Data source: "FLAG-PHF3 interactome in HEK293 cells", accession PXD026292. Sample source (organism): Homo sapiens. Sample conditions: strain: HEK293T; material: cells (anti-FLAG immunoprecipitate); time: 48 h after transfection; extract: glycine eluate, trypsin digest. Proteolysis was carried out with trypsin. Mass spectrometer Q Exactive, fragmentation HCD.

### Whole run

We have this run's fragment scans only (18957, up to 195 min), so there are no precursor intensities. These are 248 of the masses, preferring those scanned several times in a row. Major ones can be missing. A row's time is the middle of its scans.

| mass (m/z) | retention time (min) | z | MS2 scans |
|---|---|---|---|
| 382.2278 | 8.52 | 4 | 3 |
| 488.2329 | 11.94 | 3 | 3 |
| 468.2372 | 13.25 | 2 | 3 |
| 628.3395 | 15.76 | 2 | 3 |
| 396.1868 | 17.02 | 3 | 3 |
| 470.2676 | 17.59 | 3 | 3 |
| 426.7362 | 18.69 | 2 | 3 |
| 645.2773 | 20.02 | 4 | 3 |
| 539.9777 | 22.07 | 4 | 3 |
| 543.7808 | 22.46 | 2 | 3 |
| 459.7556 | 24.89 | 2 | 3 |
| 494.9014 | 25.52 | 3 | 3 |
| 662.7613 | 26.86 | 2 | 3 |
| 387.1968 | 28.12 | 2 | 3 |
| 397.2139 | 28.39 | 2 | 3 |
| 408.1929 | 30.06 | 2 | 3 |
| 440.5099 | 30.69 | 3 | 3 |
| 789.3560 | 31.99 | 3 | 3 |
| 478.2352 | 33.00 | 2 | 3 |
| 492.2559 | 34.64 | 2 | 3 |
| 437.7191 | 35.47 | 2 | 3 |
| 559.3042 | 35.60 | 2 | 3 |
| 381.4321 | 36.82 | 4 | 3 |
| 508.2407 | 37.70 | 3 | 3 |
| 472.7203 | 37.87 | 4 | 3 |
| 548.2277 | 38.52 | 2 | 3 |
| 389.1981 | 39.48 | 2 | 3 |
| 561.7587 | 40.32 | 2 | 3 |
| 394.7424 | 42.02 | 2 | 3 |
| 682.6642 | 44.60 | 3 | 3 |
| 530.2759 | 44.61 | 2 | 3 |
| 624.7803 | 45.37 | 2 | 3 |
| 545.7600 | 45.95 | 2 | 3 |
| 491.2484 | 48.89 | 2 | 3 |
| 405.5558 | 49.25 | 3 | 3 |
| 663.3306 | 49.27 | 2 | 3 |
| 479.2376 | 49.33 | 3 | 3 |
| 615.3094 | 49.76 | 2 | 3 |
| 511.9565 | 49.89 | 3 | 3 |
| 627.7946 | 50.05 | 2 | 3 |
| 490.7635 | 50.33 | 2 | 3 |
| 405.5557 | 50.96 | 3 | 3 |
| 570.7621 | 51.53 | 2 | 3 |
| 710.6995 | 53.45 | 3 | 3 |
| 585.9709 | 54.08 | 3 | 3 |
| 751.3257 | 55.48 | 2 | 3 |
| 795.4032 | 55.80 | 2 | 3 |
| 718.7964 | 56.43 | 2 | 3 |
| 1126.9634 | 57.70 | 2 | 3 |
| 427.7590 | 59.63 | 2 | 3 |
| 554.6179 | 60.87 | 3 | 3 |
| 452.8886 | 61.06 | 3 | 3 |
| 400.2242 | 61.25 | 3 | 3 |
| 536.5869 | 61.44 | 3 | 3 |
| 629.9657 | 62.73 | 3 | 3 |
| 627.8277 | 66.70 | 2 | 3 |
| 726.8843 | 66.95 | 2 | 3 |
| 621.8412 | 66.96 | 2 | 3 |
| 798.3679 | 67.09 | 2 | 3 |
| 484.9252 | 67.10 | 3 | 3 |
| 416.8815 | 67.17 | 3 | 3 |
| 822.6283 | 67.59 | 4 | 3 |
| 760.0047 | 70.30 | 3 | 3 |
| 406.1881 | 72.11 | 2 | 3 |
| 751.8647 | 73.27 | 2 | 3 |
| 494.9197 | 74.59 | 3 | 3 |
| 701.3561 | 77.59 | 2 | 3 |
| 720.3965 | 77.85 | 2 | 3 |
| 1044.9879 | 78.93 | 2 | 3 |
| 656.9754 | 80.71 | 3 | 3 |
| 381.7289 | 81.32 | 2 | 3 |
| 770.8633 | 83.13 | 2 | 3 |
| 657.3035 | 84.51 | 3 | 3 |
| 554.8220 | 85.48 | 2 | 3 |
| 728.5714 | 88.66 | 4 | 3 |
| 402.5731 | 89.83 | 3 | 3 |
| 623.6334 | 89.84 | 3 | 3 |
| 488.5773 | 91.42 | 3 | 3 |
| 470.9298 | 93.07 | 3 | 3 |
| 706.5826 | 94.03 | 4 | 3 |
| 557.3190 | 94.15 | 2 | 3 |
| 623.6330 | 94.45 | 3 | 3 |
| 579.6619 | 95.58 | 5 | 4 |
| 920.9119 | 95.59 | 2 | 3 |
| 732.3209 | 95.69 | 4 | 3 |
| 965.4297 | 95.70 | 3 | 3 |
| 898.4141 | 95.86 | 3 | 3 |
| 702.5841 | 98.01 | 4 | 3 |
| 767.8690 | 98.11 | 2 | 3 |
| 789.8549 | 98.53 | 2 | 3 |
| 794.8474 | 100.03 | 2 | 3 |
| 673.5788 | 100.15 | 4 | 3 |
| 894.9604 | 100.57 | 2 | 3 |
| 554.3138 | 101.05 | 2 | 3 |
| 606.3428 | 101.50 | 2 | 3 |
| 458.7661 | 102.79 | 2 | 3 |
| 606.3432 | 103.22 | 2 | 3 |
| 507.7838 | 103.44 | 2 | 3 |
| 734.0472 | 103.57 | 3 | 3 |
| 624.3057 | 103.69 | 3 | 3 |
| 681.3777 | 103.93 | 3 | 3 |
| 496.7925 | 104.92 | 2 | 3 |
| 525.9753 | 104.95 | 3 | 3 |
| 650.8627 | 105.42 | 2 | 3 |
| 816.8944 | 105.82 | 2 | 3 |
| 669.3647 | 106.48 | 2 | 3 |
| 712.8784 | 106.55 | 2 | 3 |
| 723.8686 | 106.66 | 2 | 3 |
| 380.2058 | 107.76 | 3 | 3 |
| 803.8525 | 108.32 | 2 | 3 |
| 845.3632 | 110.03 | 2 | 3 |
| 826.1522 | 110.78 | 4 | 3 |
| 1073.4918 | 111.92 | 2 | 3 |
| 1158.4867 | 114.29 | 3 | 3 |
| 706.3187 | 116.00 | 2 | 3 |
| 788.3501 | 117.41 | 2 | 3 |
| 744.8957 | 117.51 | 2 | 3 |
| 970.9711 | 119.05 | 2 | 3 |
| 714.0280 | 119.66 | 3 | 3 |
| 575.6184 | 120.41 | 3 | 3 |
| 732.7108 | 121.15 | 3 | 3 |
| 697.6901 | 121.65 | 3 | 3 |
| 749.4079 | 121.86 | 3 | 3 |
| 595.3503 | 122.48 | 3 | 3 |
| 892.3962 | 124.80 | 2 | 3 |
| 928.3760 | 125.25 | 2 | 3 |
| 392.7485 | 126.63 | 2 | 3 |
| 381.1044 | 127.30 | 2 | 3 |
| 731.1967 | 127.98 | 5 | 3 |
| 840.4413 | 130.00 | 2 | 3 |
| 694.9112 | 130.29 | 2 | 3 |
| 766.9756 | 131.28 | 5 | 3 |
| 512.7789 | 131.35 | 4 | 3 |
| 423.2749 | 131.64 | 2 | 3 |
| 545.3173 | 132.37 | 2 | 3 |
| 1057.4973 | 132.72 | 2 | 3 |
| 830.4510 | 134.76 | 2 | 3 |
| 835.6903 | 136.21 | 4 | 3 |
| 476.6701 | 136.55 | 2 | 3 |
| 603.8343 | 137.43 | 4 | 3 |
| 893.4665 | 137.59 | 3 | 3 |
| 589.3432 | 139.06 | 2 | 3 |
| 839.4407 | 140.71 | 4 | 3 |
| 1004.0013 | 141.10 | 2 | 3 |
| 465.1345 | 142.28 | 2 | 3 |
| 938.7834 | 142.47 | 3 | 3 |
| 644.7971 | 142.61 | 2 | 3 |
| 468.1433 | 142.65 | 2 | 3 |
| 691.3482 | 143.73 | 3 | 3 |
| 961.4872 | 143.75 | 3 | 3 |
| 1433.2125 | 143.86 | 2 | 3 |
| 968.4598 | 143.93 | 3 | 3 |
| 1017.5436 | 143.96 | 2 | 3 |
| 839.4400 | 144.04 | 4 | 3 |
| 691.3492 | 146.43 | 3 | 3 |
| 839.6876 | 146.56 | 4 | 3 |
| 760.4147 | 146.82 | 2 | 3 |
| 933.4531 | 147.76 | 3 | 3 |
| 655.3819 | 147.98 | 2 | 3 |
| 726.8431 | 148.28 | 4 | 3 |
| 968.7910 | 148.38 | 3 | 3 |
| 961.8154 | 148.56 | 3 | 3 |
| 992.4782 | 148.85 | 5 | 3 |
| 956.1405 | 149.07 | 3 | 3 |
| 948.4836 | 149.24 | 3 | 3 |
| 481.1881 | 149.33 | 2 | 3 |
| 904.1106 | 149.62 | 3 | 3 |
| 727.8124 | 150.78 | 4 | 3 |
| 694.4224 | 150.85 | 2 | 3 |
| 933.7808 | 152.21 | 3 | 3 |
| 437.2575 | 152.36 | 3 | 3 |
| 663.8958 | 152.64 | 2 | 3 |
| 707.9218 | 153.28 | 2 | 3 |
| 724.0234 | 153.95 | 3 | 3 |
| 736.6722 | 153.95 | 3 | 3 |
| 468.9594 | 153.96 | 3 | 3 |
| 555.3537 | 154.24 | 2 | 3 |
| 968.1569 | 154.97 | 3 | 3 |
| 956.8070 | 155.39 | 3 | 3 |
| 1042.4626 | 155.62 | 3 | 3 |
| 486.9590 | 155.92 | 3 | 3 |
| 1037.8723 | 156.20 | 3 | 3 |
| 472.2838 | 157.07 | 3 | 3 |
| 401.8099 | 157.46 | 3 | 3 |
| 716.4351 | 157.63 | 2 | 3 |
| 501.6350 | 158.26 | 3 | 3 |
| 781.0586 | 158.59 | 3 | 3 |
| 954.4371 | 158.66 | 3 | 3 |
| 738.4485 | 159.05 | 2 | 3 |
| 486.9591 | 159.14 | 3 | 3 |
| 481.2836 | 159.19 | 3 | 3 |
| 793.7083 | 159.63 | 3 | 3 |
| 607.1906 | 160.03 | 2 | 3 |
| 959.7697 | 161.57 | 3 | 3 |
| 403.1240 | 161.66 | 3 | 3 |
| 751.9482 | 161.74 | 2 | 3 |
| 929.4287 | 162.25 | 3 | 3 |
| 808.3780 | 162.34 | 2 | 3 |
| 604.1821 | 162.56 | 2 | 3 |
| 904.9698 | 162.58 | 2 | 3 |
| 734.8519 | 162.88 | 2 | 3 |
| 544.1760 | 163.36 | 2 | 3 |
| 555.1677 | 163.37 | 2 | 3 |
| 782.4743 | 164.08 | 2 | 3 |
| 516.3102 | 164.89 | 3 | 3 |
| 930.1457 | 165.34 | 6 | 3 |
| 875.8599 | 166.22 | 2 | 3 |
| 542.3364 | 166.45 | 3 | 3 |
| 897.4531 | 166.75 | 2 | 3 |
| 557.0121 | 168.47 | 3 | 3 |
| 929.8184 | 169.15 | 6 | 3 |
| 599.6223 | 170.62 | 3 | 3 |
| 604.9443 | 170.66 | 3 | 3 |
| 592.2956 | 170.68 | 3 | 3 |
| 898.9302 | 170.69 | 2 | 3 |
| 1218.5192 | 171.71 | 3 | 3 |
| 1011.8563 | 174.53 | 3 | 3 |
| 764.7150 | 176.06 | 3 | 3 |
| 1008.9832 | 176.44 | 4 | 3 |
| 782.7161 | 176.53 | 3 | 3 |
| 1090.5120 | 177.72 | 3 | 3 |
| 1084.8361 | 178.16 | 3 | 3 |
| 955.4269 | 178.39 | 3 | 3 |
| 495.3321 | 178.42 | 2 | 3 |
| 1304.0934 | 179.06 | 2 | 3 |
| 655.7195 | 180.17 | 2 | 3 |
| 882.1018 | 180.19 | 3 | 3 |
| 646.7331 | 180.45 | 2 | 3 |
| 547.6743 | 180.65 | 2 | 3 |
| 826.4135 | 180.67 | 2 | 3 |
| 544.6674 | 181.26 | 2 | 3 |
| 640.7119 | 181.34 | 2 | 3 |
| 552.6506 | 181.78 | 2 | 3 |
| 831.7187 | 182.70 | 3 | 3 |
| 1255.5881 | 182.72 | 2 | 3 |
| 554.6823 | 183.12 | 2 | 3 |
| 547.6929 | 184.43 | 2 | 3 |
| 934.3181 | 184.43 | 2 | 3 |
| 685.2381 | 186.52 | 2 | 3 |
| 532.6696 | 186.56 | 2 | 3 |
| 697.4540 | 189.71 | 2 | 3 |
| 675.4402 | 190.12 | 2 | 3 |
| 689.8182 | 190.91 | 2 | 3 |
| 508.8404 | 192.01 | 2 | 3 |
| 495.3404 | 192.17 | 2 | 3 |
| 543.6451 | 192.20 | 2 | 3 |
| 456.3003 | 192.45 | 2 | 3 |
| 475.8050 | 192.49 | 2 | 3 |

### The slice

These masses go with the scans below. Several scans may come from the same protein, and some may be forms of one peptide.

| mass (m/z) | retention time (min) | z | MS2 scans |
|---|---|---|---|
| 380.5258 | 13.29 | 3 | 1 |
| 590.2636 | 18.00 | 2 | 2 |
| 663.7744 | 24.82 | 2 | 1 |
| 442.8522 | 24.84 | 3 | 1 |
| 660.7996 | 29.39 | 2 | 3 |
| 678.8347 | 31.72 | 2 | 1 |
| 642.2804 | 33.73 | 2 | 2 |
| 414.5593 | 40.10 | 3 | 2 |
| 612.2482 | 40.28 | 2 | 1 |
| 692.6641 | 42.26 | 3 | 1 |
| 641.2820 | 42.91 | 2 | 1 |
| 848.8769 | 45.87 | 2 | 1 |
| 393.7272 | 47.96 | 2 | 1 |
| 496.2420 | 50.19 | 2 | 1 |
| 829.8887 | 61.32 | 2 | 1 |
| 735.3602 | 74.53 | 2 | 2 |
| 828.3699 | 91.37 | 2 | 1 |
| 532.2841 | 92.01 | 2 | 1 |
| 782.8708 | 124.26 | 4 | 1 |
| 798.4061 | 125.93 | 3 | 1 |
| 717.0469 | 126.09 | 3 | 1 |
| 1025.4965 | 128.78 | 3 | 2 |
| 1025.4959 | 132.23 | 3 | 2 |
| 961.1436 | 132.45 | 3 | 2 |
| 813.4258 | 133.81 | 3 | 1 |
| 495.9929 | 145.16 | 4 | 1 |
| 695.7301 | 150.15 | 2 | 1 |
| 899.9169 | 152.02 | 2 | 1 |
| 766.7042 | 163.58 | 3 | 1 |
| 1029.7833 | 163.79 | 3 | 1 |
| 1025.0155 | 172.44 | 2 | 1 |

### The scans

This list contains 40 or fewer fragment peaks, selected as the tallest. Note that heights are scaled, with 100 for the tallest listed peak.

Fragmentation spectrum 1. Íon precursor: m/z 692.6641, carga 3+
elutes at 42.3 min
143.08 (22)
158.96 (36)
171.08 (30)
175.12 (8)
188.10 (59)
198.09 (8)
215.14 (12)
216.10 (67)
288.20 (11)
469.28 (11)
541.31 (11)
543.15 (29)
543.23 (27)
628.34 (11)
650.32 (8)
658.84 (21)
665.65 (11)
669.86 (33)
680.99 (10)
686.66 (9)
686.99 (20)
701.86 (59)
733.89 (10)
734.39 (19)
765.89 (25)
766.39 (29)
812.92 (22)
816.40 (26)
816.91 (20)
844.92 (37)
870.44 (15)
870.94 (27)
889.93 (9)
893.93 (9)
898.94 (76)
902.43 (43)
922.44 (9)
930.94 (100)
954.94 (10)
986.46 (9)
Matched peaks: -
Peptide: unassigned

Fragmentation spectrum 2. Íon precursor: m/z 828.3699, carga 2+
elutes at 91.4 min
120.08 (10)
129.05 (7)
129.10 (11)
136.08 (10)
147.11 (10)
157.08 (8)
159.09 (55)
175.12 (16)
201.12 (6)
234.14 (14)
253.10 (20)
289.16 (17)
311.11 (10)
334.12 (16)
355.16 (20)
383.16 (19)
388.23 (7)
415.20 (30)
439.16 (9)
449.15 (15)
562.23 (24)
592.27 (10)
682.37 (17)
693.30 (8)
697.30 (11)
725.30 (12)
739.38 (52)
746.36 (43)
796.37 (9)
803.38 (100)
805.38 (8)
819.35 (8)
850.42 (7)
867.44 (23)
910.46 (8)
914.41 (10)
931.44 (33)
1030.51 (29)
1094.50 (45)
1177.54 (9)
Matched peaks: imm Y 136.08, imm W 159.09, y1 175.12, a2 201.12, y2 289.16, M[Oxidation]Y internal 311.11, WM[Oxidation] internal 334.12, y3 388.23, b3 415.20, M[Oxidation]YQ internal 439.16, DWM[Oxidation] internal 449.15, b4 562.23, a5 697.30, b5 725.30, y8-CH4SO 739.38, y7 746.36, precursor-CH4SO²⁺ 796.37, y8 803.38, y9-CH4SO 867.44, y9-NH3 914.41, y9 931.44, y10-CH4SO 1030.51, y10 1094.50, y11-CH4SO 1177.54
Peptide: LDWM[Oxidation]YQGPGGM[Oxidation]VNR
Confidence in the match: near certain
From: Pre-mRNA-splicing factor CWC25 homolog (CWC25, Q9NXE8)

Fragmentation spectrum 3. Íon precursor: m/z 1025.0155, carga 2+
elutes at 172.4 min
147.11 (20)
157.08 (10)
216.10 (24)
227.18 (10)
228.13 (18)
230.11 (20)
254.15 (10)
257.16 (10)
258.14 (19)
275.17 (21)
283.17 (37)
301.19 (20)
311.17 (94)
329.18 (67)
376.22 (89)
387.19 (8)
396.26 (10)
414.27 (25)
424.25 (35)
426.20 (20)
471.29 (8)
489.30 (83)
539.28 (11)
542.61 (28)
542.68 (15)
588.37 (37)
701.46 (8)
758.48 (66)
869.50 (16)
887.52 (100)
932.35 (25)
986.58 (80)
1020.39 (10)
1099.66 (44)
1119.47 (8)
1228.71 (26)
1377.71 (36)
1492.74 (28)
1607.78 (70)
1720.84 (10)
Matched peaks: y1 147.11, GGT internal 216.10, b3 228.13, TQ internal 230.11, y2-H2O 257.16, y2-NH3 258.14, y2 275.17, a4 301.19, b4-H2O 311.17, b4 329.18, y3 376.22, GTID internal 387.19, b5-H2O 424.25, y4-H2O 471.29, y4 489.30, b6-H2O 539.28, y5 588.37, y6 701.46, y7 758.48, y8-H2O 869.50, y8 887.52, b9-H2O 932.35, y9 986.58, y10 1099.66, y11 1228.71, y12 1377.71, y13 1492.74, y14 1607.78, y15 1720.84
Peptide: LGGTIDDC[Methylthio]ELVEGLVLTQK
Confidence in the match: near certain
From: T-complex protein 1 subunit delta (CCT4, P50991)

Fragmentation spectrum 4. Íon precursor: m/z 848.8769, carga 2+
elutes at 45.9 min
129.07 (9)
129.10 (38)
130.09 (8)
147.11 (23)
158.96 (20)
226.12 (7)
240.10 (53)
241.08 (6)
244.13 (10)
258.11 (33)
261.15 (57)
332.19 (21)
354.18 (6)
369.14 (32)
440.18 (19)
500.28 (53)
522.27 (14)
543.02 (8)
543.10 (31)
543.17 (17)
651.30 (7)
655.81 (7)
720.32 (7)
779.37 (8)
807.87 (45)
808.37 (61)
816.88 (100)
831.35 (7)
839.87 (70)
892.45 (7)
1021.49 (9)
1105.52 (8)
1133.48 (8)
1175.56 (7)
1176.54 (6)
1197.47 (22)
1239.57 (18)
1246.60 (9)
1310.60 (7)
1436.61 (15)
Matched peaks: y1-H2O 129.10, y1-NH3 130.09, y1 147.11, b2-H2O 240.10, b2-NH3 241.08, y2-NH3 244.13, b2 258.11, y2 261.15, y3 332.19, PAAN internal 354.18, b3-H2O 369.14, b4-H2O 440.18, y5 500.28, y6 651.30, y12²⁺ 655.81, y13²⁺ 720.32, y7 779.37, precursor-CH4SO²⁺ 816.88, precursor-H2O²⁺ 839.87, y8 892.45, y9 1021.49, b10-CH4SO 1133.48, y11-CH4SO 1175.56, b10 1197.47, y11 1239.57, y12-CH4SO 1246.60, y12 1310.60, b13 1436.61
Peptide: EQEAAM[Oxidation]EIQEPAANK, carrying a sodium ion in place of a proton (+21.982 Da) at an undetermined site
Confidence in the match: very likely
From: PHD finger protein 3 (PHF3, Q92576)

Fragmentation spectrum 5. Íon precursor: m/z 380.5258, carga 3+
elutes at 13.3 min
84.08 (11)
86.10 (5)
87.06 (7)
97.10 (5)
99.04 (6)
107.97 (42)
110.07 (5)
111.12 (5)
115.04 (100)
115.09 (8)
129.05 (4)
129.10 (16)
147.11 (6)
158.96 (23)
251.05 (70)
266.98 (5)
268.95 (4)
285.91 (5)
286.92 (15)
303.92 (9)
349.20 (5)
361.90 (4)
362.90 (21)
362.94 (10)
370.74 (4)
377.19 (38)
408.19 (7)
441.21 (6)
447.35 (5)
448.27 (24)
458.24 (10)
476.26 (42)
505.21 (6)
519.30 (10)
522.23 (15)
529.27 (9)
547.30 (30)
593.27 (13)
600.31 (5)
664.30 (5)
Matched peaks: imm K-NH3 84.08, imm N 87.06, y1-H2O 129.10, y1 147.11, a3 349.20, b3 377.19, y3 408.19, a4 448.27, y4-CH4SO 458.24, b4 476.26, y4-NH3 505.21, a5 519.30, y4 522.23, y5-CH4SO 529.27, b5 547.30, y5 593.27, y6-CH4SO 600.31, y6 664.30
Peptide: RYGVAANNM[Oxidation]K
Confidence in the match: near certain
From: PHD finger protein 3 (PHF3, Q92576)

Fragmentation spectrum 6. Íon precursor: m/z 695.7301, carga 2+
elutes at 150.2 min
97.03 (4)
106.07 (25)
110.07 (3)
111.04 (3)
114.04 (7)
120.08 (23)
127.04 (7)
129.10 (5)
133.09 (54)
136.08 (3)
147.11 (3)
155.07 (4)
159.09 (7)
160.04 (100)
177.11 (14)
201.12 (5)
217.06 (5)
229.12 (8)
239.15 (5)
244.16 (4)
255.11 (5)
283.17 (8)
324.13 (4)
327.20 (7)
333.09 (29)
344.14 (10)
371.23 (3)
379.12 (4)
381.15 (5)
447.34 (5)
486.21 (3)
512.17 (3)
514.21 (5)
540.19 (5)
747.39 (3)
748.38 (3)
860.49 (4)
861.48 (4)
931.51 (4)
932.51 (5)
Matched peaks: -
Peptide: unassigned

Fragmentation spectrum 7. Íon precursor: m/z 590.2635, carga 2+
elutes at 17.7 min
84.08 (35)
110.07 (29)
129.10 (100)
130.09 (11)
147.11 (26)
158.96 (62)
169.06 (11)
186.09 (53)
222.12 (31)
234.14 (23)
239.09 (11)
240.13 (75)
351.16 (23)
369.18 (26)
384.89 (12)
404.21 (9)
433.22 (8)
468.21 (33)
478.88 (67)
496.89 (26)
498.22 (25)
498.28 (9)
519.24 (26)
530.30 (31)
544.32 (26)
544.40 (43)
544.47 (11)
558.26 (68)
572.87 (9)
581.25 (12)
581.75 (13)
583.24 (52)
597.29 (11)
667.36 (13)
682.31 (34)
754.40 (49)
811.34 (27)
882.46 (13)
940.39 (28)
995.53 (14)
Matched peaks: imm K-NH3 84.08, y1-H2O 129.10, y1-NH3 130.09, y1 147.11, b2-H2O 222.12, y2 234.14, b2 240.13, b3-H2O 351.16, b3 369.18, y4-CH4SO 404.21, y4 468.21, b4 498.22, y5-CH4SO 519.24, precursor-CH4SO²⁺ 558.26, precursor-H2O²⁺ 581.25, precursor-NH3²⁺ 581.75, y5 583.24, b5 597.29, y6 682.31, y7 811.34, y8 940.39
Peptide: [Gln->pyro-Glu]-QKEEVDSM[Oxidation]SK
Confidence in the match: near certain
From: PHD finger protein 3 (PHF3, Q92576)
Likely co-fragmented peptide: GQLQSHGVQAR (2+), giving b2 186.09, y5 530.30, y6 667.36, y7 754.40, y8 882.46

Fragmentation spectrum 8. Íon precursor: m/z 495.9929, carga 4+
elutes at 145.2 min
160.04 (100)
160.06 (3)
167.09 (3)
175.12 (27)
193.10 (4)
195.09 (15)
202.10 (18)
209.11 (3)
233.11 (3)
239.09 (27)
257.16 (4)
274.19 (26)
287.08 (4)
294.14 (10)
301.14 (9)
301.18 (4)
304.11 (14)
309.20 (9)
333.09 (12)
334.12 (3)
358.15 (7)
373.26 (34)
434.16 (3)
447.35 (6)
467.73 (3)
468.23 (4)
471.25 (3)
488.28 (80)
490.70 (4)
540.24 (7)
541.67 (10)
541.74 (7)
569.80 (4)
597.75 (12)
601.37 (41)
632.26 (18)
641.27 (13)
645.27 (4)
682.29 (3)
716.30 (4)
Matched peaks: a2 167.09, y1 175.12, b2 195.09, y2-NH3 257.16, y2 274.19, y5²⁺ 301.18, b3 358.15, y3 373.26, y4-NH3 471.25, y4 488.28, y5 601.37, b12-H2O²⁺ 632.26, b12²⁺ 641.27, b6 645.27, b7 716.30
Peptide: GHYTEGAELVDAVLDVVR with a potassium ion in place of a proton (+37.956 Da); the site is not settled
Confidence in the match: very likely
From: Tubulin beta-4A chain (TUBB4A, P04350) (or a close relative)

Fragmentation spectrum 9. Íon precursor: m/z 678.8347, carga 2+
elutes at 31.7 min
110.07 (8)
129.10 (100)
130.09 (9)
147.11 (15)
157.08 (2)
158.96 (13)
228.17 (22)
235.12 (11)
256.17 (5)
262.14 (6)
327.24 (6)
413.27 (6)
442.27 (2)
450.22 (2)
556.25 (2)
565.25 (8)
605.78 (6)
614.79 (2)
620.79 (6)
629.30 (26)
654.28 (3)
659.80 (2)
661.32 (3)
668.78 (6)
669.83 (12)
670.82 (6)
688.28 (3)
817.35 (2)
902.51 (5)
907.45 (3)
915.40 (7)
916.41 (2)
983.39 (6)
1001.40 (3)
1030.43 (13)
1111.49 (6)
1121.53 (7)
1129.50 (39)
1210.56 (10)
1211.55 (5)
Matched peaks: y1-H2O 129.10, y1-NH3 130.09, y1 147.11, b2 228.17, y2 262.14, b3 327.24, b4 442.27, y4 450.22, y10-H2O²⁺ 556.25, y10²⁺ 565.25, b11²⁺ 605.78, y11-NH3²⁺ 620.79, y11²⁺ 629.30, precursor-H2O²⁺ 669.83, y6 688.28, b8 907.45, y8 915.40, y9 1030.43, y10-H2O 1111.49, y10 1129.50, b11 1210.56
Peptide: VKVDNISESTDK with a sodium ion in place of a proton (+21.982 Da) (unlocalised)
Confidence in the match: very likely
From: PHD finger protein 3 (PHF3, Q92576)

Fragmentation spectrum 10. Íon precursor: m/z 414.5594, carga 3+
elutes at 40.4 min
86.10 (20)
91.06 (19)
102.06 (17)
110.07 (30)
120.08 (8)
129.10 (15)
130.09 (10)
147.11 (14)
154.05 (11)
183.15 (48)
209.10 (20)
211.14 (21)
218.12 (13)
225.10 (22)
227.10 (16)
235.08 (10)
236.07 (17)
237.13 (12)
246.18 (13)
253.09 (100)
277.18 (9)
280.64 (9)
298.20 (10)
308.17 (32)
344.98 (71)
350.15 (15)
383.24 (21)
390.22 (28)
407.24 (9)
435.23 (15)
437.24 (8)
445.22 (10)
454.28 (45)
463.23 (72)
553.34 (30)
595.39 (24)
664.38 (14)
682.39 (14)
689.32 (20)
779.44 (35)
Matched peaks: imm L/I 86.10, imm E 102.06, imm H 110.07, y1-H2O 129.10, y1-NH3 130.09, y1 147.11, PL-CO internal 183.15, AH internal 209.10, PL internal 211.14, a2 225.10, PE internal 227.10, b2-H2O 235.08, HV internal 237.13, y2 246.18, b2 253.09, y5²⁺ 277.18, b5²⁺ 280.64, VAH internal 308.17, b3 350.15, y3 383.24, y7²⁺ 390.22, VAHV internal 407.24, a4 435.23, PLPE internal 437.24, b4-H2O 445.22, y4 454.28, b4 463.23, y5 553.34, y6-H2O 664.38, y6 682.39, b6 689.32, y7 779.44
Peptide: DHPLPEVAHVK
Confidence in the match: near certain
From: Cytochrome c oxidase subunit 4 isoform 1, mitochondrial (COX4I1, P13073)

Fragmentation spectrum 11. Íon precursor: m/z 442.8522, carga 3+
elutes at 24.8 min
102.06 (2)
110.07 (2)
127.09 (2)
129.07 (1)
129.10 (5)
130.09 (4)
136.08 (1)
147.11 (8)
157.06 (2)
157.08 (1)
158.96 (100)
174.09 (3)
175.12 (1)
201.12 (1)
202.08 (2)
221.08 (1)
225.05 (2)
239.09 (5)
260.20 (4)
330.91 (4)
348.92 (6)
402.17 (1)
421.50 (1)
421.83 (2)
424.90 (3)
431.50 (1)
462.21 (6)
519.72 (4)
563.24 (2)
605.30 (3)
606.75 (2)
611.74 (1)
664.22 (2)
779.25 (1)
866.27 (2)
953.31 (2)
Matched peaks: imm E 102.06, y1-H2O 129.10, y1-NH3 130.09, y1 147.11, a2 174.09, b2 202.08, y2 260.20, y7²⁺ 462.21, y8²⁺ 519.72, y9²⁺ 563.24, y10²⁺ 606.75
Peptide: NSSDC[Methylthio]RDNEIK
Confidence in the match: near certain
From: PHD finger protein 3 (PHF3, Q92576)

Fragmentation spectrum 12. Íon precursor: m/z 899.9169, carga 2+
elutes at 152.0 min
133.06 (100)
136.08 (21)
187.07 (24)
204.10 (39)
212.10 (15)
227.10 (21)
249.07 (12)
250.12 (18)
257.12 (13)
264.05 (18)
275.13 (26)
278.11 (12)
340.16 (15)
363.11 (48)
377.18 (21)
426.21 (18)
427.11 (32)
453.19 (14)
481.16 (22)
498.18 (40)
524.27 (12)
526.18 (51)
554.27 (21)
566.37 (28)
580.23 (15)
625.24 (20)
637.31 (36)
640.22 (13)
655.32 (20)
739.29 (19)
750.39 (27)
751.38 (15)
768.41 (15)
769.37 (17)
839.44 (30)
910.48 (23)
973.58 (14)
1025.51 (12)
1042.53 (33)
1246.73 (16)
Matched peaks: y1 133.06, imm Y 136.08, y2-NH3 187.07, y2 204.10, b2 249.07, NY-CO internal 250.12, y3-H2O 257.12, C[Methylthio]N internal 264.05, y3 275.13, NY internal 278.11, b3 363.11, NYV internal 377.18, C[Methylthio]NY internal 427.11, a4 498.18, b4 526.18, b5 625.24, b6 739.29, y9-H2O 1042.53
Peptide: VC[Methylthio]NYVNW[Oxidation]IQQTIAAN
Confidence in the match: likely
From: Trypsin (P00761, Sus scrofa), a common contaminant, if the peptide is right

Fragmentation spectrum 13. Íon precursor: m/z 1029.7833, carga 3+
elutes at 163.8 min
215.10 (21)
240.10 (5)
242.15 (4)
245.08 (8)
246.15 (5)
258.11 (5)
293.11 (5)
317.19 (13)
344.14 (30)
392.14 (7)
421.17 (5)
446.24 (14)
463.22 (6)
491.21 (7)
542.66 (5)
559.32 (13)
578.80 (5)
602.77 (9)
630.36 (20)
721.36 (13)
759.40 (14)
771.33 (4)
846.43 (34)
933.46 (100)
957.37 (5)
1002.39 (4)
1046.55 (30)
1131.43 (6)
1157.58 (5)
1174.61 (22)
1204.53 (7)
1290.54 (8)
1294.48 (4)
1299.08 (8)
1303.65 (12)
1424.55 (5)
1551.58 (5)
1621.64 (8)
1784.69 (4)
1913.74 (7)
Matched peaks: b2 215.10, EQ-H2O internal 240.10, QL internal 242.15, DE internal 245.08, y2 246.15, EQ internal 258.11, EY internal 293.11, y3 317.19, b3 344.14, DEF internal 392.14, YEQ internal 421.17, y4 446.24, a4 463.22, b4 491.21, y5 559.32, y11-H2O²⁺ 578.80, y6 630.36, y7 759.40, y8 846.43, y9 933.46, b16²⁺ 957.37, y10 1046.55, y11-NH3 1157.58, y11 1174.61, b11 1290.54, y23²⁺ 1299.08, y12 1303.65, b14 1621.64, b15 1784.69, b16 1913.74
Peptide: VDEFPLC[Methylthio]GHM[Oxidation]VSDEYEQLSSEALEAAR
Confidence in the match: near certain
From: Large ribosomal subunit protein uL16 (RPL10, P27635)

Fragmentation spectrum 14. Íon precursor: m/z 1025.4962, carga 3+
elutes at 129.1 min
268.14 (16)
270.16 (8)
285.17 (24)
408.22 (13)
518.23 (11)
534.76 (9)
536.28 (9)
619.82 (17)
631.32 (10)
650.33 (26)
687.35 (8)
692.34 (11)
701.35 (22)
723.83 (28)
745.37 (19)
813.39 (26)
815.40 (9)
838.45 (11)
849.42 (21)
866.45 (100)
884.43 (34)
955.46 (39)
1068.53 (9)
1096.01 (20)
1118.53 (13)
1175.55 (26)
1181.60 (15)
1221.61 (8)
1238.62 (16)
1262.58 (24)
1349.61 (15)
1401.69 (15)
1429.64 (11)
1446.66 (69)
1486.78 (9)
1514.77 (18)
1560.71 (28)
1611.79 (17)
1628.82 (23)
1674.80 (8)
Matched peaks: -
Peptide: unknown

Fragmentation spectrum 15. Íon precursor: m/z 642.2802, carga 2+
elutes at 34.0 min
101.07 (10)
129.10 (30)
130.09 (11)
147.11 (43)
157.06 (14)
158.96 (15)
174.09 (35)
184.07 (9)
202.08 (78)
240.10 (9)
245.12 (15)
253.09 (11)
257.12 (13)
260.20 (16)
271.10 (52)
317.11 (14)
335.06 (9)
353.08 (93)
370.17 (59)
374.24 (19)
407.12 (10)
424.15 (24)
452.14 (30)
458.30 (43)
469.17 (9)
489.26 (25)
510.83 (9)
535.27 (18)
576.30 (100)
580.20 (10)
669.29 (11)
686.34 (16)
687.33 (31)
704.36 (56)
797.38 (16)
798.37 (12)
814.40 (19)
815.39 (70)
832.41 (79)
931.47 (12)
Matched peaks: imm Q 101.07, y1-H2O 129.10, y1-NH3 130.09, y1 147.11, a2 174.09, b2-H2O 184.07, b2 202.08, QQ internal 257.12, y2 260.20, SDN internal 317.11, b3-H2O 335.06, b3 353.08, y3 374.24, a4 424.15, b4 452.14, y4 489.26, y5 576.30, b5 580.20, y6-H2O 686.34, y6-NH3 687.33, y6 704.36, y7-H2O 814.40, y7-NH3 815.39, y7 832.41, y8 931.47
Peptide: NSC[Trioxidation]VQQSDNLK
Confidence in the match: very likely
From: PHD finger protein 3 (PHF3, Q92576)

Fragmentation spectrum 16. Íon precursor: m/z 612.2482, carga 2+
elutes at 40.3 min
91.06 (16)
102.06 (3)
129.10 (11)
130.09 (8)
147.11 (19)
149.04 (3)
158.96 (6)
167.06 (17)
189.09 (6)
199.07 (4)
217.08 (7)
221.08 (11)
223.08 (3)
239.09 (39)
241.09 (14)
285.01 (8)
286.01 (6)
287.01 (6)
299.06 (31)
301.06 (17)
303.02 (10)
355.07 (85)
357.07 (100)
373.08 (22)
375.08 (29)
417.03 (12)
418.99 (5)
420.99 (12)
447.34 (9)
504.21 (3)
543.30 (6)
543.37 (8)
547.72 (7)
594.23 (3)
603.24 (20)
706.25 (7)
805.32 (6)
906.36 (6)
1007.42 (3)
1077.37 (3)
Matched peaks: a1 102.06, y1-H2O 129.10, y1-NH3 130.09, y1 147.11, a2 189.09, b2-H2O 199.07, b2 217.08, y9²⁺ 504.21, y10²⁺ 547.72, precursor-H2O²⁺ 603.24, y6 706.25, y7 805.32, y8 906.36, y9 1007.42, b10 1077.37
Peptide: ESTTVTC[Methylthio]TGEK plus a sodium ion in place of a proton (+21.982 Da), site not determined
Confidence in the match: very likely
From: PHD finger protein 3 (PHF3, Q92576)

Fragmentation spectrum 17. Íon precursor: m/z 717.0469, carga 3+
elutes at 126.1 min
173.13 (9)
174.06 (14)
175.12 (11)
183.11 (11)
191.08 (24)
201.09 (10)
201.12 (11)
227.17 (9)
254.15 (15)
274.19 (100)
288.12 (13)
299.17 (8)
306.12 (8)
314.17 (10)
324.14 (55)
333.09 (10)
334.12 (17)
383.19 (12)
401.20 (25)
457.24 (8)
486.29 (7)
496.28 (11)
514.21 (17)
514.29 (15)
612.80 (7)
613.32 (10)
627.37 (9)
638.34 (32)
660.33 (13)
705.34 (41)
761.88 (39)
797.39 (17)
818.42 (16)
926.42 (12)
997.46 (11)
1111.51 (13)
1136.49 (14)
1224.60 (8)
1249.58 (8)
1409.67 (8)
Matched peaks: a2 173.13, y1 175.12, b2-H2O 183.11, AE internal 201.09, b2 201.12, LL internal 227.17, b3-H2O 254.15, y2 274.19, SAE internal 288.12, LGQ internal 299.17, AEL internal 314.17, b4-H2O 383.19, b4 401.20, a5 486.29, b5-H2O 496.28, b5 514.29, y11²⁺ 612.80, b6 627.37, y6 660.33, y13²⁺ 705.34, y14²⁺ 761.88, y7 797.39, y15²⁺ 818.42, y8 926.42, y9 997.46, y10 1111.51, y11 1224.60, y13 1409.67
Peptide: LSAELLLGQLNAEHAEADVR
Confidence in the match: near certain
From: TGF-beta-activated kinase 1 and MAP3K7-binding protein 1 (TAB1, Q15750)

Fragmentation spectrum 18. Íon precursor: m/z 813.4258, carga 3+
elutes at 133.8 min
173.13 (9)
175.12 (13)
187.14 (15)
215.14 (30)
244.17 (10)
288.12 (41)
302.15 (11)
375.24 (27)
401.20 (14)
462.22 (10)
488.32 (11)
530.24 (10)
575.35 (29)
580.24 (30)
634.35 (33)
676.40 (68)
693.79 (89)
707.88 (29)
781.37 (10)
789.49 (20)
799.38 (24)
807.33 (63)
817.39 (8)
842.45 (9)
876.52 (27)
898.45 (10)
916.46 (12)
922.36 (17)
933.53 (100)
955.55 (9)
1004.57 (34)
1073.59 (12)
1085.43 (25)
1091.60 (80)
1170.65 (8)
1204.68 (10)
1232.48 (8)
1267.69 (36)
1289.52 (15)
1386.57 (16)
Matched peaks: y1 175.12, LT-CO internal 187.14, LT internal 215.14, b3 288.12, y3 375.24, b4 401.20, y4 488.32, b5 530.24, y5 575.35, y6 676.40, y7 789.49, b8-H2O 799.38, b8 817.39, y8 876.52, b9-H2O 898.45, b9 916.46, y9 933.53, y10 1004.57, y11-H2O 1073.59, y11 1091.60, y12 1204.68
Peptide: SAEIETSVVGSSSISAGSLTSLSLR
Confidence in the match: near certain
From: PHD finger protein 3 (PHF3, Q92576)

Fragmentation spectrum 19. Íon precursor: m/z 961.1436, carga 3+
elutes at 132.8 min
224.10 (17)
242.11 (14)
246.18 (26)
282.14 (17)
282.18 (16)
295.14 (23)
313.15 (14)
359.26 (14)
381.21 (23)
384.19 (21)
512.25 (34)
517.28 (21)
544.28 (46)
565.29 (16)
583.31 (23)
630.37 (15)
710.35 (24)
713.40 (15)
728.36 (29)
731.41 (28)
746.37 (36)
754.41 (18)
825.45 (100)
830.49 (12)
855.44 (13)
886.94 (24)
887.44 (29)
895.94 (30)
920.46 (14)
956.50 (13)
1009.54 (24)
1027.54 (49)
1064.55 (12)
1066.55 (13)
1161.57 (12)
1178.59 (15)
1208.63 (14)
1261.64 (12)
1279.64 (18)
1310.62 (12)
Matched peaks: -
Peptide: not identified

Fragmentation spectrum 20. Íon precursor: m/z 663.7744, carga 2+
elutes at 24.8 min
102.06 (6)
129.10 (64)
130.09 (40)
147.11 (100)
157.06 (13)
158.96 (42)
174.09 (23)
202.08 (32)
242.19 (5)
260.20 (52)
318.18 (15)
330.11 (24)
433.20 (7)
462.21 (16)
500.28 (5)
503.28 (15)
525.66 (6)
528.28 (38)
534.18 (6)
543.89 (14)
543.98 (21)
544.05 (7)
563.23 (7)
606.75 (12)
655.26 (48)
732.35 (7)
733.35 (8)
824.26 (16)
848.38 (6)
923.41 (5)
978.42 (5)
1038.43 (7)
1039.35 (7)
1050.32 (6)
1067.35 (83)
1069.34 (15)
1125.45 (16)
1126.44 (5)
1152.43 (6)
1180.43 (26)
Same neutral mass as scan 11, in a different charge state and at about the same time. The peaks in common include scan 11's b2, y1, y2, y7²⁺, y9²⁺ and y10²⁺.
Matched peaks: imm E 102.06, y1-H2O 129.10, y1-NH3 130.09, y1 147.11, a2 174.09, b2 202.08, y2-H2O 242.19, y2 260.20, y7²⁺ 462.21, y4 503.28, b9-NH3²⁺ 525.66, b9²⁺ 534.18, y9²⁺ 563.23, y10²⁺ 606.75, precursor-NH3²⁺ 655.26, b7 824.26, y7 923.41, y8 1038.43, a9 1039.35, b9-NH3 1050.32, b9 1067.35, y9 1125.45, a10 1152.43, b10 1180.43
Peptide: NSSDC[Methylthio]RDNEIK
Confidence in the match: near certain
From: PHD finger protein 3 (PHF3, Q92576)

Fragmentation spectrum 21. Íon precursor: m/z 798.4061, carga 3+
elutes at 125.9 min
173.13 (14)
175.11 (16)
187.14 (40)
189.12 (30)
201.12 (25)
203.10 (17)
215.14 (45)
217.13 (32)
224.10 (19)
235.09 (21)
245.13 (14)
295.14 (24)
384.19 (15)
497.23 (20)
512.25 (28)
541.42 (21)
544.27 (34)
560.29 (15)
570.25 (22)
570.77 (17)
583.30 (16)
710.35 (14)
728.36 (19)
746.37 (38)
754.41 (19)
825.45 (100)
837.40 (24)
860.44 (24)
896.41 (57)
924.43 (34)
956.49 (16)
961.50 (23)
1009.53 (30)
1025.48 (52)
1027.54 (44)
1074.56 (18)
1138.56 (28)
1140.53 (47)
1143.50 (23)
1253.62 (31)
Matched peaks: y3²⁺ 187.14, a2 235.09, b9²⁺ 497.23, b5 570.25, b10²⁺ 570.77, y7 837.40, b8 896.41, y8 924.43, y9 1025.48, y10-CH4SO 1074.56, y10 1138.56, b10 1140.53, b11 1253.62
Peptide: C[Methylthio]IAVHPTQPFILTSSDDM[Oxidation]LIK with an M+2 precursor
Confidence in the match: very likely
From: Coatomer subunit beta' (COPB2, P35606)

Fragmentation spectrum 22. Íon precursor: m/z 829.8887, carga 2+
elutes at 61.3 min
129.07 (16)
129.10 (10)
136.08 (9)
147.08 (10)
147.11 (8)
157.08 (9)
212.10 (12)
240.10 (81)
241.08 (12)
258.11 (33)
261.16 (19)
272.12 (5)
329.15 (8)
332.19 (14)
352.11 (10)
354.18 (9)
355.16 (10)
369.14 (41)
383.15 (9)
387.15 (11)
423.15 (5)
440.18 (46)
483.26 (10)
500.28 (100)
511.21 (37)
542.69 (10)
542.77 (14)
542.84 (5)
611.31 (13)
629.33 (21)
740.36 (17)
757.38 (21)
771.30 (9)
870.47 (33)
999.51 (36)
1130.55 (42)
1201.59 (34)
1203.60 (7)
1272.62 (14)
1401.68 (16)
Against scan 4, this peptide measures about 37.98 Da lighter. Recurring here: that scan's b2, y1, y2, y3 and y5. Moved by the same mass: scan 4's y11 to 1201.59, y12 to 1272.62.
Matched peaks: y1-H2O 129.10, y1 147.11, b2-H2O 240.10, b2-NH3 241.08, b2 258.11, y2 261.16, EAA internal 272.12, QEA internal 329.15, y3 332.19, PAAN internal 354.18, QEP internal 355.16, b3-H2O 369.14, b3 387.15, b4-H2O 440.18, y5-NH3 483.26, y5 500.28, b5-H2O 511.21, y6-H2O 611.31, y6 629.33, y7-NH3 740.36, y7 757.38, b7-H2O 771.30, y8 870.47, y9 999.51, y10 1130.55, y11 1201.59, y12 1272.62
Peptide: EQEAAMEIQEPAANK
Confidence in the match: near certain
From: PHD finger protein 3 (PHF3, Q92576)

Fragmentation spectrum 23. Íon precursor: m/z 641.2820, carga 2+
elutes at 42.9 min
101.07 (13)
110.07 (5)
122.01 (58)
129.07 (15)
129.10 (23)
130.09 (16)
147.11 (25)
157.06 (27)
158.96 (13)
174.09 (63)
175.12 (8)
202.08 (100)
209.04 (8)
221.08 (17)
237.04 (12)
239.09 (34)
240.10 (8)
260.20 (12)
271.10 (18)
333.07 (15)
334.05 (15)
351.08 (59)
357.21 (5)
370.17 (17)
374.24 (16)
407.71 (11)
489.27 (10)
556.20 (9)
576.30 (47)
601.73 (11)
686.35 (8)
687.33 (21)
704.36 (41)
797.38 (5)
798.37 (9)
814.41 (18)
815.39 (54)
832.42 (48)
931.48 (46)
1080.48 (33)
Against scan 15, this peptide measures about 2.00 Da lighter. The peaks in common include scan 15's y1, y2, y3, y4, y5, y6, y7 and y8. Shifted by that mass: that scan's b3 to 351.08.
Matched peaks: imm Q 101.07, y1-H2O 129.10, y1-NH3 130.09, y1 147.11, a2 174.09, b2 202.08, SC[Methylthio]-CO internal 209.04, SC[Methylthio] internal 237.04, y2 260.20, b3-H2O 333.07, b3-NH3 334.05, b3 351.08, y3-NH3 357.21, y3 374.24, y7-H2O²⁺ 407.71, y4 489.27, y5 576.30, y6-H2O 686.35, y6-NH3 687.33, y6 704.36, y7-H2O 814.41, y7-NH3 815.39, y7 832.42, y8 931.48, y9 1080.48
Peptide: NSC[Methylthio]VQQSDNLK
Confidence in the match: near certain
From: PHD finger protein 3 (PHF3, Q92576)

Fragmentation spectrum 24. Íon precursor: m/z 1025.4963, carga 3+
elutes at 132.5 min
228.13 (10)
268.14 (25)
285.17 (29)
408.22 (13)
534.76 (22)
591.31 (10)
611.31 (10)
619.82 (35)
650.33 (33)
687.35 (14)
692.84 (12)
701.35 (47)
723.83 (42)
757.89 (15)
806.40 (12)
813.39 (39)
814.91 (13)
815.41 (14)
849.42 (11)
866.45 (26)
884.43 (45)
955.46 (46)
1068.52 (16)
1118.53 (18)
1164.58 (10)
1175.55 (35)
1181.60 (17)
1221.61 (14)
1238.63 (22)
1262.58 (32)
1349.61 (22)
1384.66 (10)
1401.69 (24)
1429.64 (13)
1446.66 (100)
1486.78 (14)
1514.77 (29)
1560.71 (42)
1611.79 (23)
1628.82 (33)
Matched peaks: -
Peptide: not identified

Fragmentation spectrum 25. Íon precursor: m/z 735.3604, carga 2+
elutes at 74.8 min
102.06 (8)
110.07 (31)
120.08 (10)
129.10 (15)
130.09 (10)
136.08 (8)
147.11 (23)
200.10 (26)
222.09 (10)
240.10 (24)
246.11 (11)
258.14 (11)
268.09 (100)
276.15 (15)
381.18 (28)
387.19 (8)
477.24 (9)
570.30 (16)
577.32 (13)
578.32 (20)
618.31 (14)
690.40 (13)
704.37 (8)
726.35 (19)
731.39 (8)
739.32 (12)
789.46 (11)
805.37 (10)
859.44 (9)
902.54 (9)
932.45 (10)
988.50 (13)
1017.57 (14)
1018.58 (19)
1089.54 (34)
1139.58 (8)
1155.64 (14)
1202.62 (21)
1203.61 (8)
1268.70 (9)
Matched peaks: -
Peptide: none found

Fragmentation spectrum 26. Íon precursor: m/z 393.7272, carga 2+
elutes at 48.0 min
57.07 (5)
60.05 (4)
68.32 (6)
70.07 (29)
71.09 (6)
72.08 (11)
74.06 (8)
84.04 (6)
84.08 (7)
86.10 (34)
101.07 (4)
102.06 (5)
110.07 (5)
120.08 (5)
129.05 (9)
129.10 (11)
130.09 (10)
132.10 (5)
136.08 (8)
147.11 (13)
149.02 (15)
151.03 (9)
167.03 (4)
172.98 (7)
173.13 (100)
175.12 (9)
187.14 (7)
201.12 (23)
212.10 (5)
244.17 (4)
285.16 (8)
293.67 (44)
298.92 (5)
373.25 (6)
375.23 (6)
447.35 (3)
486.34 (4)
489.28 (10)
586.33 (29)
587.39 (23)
Matched peaks: a1 60.05, imm P 70.07, imm L/I 86.10, a2 173.13, y1 175.12, b2 201.12, PN internal 212.10, y5-NH3²⁺ 285.16, y5²⁺ 293.67, y3 375.23, y4 489.28, y5 586.33
Peptide: SLPNLSR
Confidence in the match: very likely
From: SLAIN motif-containing protein 2 (SLAIN2, Q9P270)

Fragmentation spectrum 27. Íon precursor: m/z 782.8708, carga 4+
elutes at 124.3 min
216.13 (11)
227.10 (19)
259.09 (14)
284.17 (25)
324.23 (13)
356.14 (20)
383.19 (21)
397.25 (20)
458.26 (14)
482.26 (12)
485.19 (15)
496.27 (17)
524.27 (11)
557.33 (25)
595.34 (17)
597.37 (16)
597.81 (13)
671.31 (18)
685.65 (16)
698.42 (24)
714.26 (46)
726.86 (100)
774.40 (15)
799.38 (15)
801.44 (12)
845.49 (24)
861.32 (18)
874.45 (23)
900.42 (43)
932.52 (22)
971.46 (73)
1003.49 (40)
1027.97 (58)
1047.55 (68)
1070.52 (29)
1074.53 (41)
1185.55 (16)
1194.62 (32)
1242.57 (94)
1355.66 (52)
Matched peaks: b2 216.13, PE internal 227.10, EE internal 259.09, y2 284.17, PEE internal 356.14, y3 397.25, b4 458.26, PEEE internal 485.19, y9²⁺ 524.27, b5 557.33, y5 597.37, y10²⁺ 597.81, y17³⁺ 685.65, y6 698.42, PEEEND internal 714.26, y7 845.49, b8 874.45, y8 932.52, b9 1003.49, y17²⁺ 1027.97, y9 1047.55, b10 1074.53, y10 1194.62
Peptide: SKIEVSTEEAPEEENDFFN[Deamidated]SFTTVLHK
Confidence in the match: near certain
From: PHD finger protein 3 (PHF3, Q92576)

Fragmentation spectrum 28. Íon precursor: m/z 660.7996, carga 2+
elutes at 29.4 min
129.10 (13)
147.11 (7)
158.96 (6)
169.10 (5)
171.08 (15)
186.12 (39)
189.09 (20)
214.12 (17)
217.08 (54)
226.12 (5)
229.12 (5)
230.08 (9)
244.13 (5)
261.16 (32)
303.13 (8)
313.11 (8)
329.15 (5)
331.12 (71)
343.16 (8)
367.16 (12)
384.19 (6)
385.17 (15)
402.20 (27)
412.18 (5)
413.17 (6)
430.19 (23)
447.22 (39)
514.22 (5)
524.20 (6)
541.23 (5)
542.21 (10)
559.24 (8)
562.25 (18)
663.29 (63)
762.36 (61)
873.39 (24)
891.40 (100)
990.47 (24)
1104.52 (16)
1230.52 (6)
Matched peaks: y1-H2O 129.10, y1 147.11, NV-CO internal 186.12, a2 189.09, NV internal 214.12, b2 217.08, VE internal 229.12, DN internal 230.08, y2-NH3 244.13, y2 261.16, a3 303.13, b3-H2O 313.11, DNV internal 329.15, b3 331.12, NVE internal 343.16, a4 402.20, b4-H2O 412.18, b4-NH3 413.17, b4 430.19, y4 447.22, b5-H2O 541.23, b5-NH3 542.21, b5 559.24, y5 562.25, y6 663.29, y7 762.36, y8-H2O 873.39, y8 891.40, y9 990.47, y10 1104.52
Peptide: TDNVEVTDGENK
Confidence in the match: near certain
From: PHD finger protein 3 (PHF3, Q92576)

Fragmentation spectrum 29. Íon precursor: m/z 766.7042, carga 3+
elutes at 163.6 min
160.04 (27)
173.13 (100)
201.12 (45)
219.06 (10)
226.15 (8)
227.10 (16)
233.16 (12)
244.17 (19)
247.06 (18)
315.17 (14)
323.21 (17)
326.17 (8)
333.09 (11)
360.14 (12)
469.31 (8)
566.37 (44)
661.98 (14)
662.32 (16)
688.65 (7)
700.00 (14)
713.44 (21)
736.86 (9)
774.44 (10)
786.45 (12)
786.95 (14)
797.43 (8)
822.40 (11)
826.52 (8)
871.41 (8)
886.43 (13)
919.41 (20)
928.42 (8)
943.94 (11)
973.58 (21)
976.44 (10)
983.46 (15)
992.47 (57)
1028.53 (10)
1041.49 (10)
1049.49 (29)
Matched peaks: -
Peptide: not identified

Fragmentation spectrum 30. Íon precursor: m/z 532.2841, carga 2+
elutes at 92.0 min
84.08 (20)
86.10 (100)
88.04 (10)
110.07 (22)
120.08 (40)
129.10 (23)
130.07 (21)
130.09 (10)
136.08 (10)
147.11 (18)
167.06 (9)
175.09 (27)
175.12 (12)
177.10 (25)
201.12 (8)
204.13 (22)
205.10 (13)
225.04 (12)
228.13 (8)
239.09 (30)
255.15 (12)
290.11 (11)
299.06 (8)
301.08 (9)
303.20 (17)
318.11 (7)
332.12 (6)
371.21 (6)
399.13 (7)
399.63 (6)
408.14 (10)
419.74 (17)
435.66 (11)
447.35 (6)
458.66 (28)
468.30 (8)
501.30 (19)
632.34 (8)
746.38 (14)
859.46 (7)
Matched peaks: imm K-NH3 84.08, imm L/I 86.10, imm F 120.08, y1-H2O 129.10, y1-NH3 130.09, y1 147.11, a2 177.10, y2-NH3 201.12, b2 205.10, y5 501.30, y6 632.34, y7 746.38, y8 859.46
Peptide: GFINMPSVAK
Confidence in the match: near certain
From: PHD finger protein 3 (PHF3, Q92576)

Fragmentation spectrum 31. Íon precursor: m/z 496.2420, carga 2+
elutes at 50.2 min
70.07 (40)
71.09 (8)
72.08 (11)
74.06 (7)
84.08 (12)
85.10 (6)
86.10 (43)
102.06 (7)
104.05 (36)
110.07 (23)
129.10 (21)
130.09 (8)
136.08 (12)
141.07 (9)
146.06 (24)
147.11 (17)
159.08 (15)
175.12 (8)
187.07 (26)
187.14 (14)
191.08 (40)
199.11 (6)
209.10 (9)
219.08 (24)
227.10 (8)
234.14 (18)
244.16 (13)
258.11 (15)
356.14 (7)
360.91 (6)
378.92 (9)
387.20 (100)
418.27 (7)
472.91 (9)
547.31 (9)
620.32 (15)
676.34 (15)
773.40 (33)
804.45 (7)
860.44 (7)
Matched peaks: imm P 70.07, imm K-NH3 84.08, imm L/I 86.10, imm E 102.06, imm M 104.05, y1-H2O 129.10, y1-NH3 130.09, AS-H2O internal 141.07, y1 147.11, AS internal 159.08, a2 191.08, PE-CO internal 199.11, b2 219.08, PE internal 227.10, y2 234.14, PEE internal 356.14, y7²⁺ 387.20, y4 418.27, y5 547.31, y6 676.34, y7 773.40, y8 860.44
Peptide: MSPEELASK
Confidence in the match: near certain
From: PHD finger protein 3 (PHF3, Q92576)

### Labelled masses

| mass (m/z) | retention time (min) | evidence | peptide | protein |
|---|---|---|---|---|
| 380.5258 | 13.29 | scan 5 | RYGVAANNM[Oxidation]K | PHF3 |
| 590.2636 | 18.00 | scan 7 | [Gln->pyro-Glu]-QKEEVDSM[Oxidation]SK | PHF3 |
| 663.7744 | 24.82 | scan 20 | NSSDC[Methylthio]RDNEIK | PHF3 |
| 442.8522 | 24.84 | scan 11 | NSSDC[Methylthio]RDNEIK | PHF3 |
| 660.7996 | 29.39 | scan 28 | TDNVEVTDGENK | PHF3 |
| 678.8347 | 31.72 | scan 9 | VKVDNISESTDK with a sodium ion in place of a proton (+21.982 Da); the site is not settled | PHF3 |
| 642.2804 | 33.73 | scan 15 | NSC[Trioxidation]VQQSDNLK | PHF3 |
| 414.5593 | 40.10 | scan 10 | DHPLPEVAHVK | COX4I1 |
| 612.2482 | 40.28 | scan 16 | ESTTVTC[Methylthio]TGEK plus a sodium ion in place of a proton (+21.982 Da), site not determined | PHF3 |
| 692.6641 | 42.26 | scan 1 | not assigned | - |
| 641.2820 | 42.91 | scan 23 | NSC[Methylthio]VQQSDNLK | PHF3 |
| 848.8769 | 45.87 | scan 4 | EQEAAM[Oxidation]EIQEPAANK and a sodium ion in place of a proton (+21.982 Da), position not fixed by the fragments | PHF3 |
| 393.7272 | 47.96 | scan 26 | SLPNLSR | SLAIN2 |
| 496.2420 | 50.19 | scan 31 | MSPEELASK | PHF3 |
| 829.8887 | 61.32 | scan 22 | EQEAAMEIQEPAANK | PHF3 |
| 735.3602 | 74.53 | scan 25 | not assigned | - |
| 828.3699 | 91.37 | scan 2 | LDWM[Oxidation]YQGPGGM[Oxidation]VNR | CWC25 |
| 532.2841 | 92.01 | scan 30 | GFINMPSVAK | PHF3 |
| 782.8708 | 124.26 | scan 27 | SKIEVSTEEAPEEENDFFN[Deamidated]SFTTVLHK | PHF3 |
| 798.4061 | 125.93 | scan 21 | C[Methylthio]IAVHPTQPFILTSSDDM[Oxidation]LIK with an M+2 precursor | COPB2 |
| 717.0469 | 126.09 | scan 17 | LSAELLLGQLNAEHAEADVR | TAB1 |
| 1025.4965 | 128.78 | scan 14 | not assigned | - |
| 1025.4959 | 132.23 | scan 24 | not assigned | - |
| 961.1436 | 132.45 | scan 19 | not assigned | - |
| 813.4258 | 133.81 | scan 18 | SAEIETSVVGSSSISAGSLTSLSLR | PHF3 |
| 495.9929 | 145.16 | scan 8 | GHYTEGAELVDAVLDVVR and a potassium ion in place of a proton (+37.956 Da), position not fixed by the fragments | TUBB4A (or a close relative) |
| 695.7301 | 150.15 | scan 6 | not assigned | - |
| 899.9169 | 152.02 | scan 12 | VC[Methylthio]NYVNW[Oxidation]IQQTIAAN (uncertain) | Trypsin (P00761) of Sus scrofa, a contaminant, if the peptide is right |
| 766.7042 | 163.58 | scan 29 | not assigned | - |
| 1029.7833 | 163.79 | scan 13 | VDEFPLC[Methylthio]GHM[Oxidation]VSDEYEQLSSEALEAAR | RPL10 |
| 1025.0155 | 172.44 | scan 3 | LGGTIDDC[Methylthio]ELVEGLVLTQK | CCT4 |

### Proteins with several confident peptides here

- Scans 4, 5, 7, 9, 11, 15, 16, 18, 20, 22, 23, 27, 28, 30 and 31: 12 peptides of PHD finger protein 3 (PHF3, Q92576). These scans cover residues 839-849, 879-889, 1013-1021, 1069-1083, 1094-1103, 1211-1220, 1297-1306, 1382-1408, 1510-1521, 1525-1561 and 1707-1717 of its 2039 residues.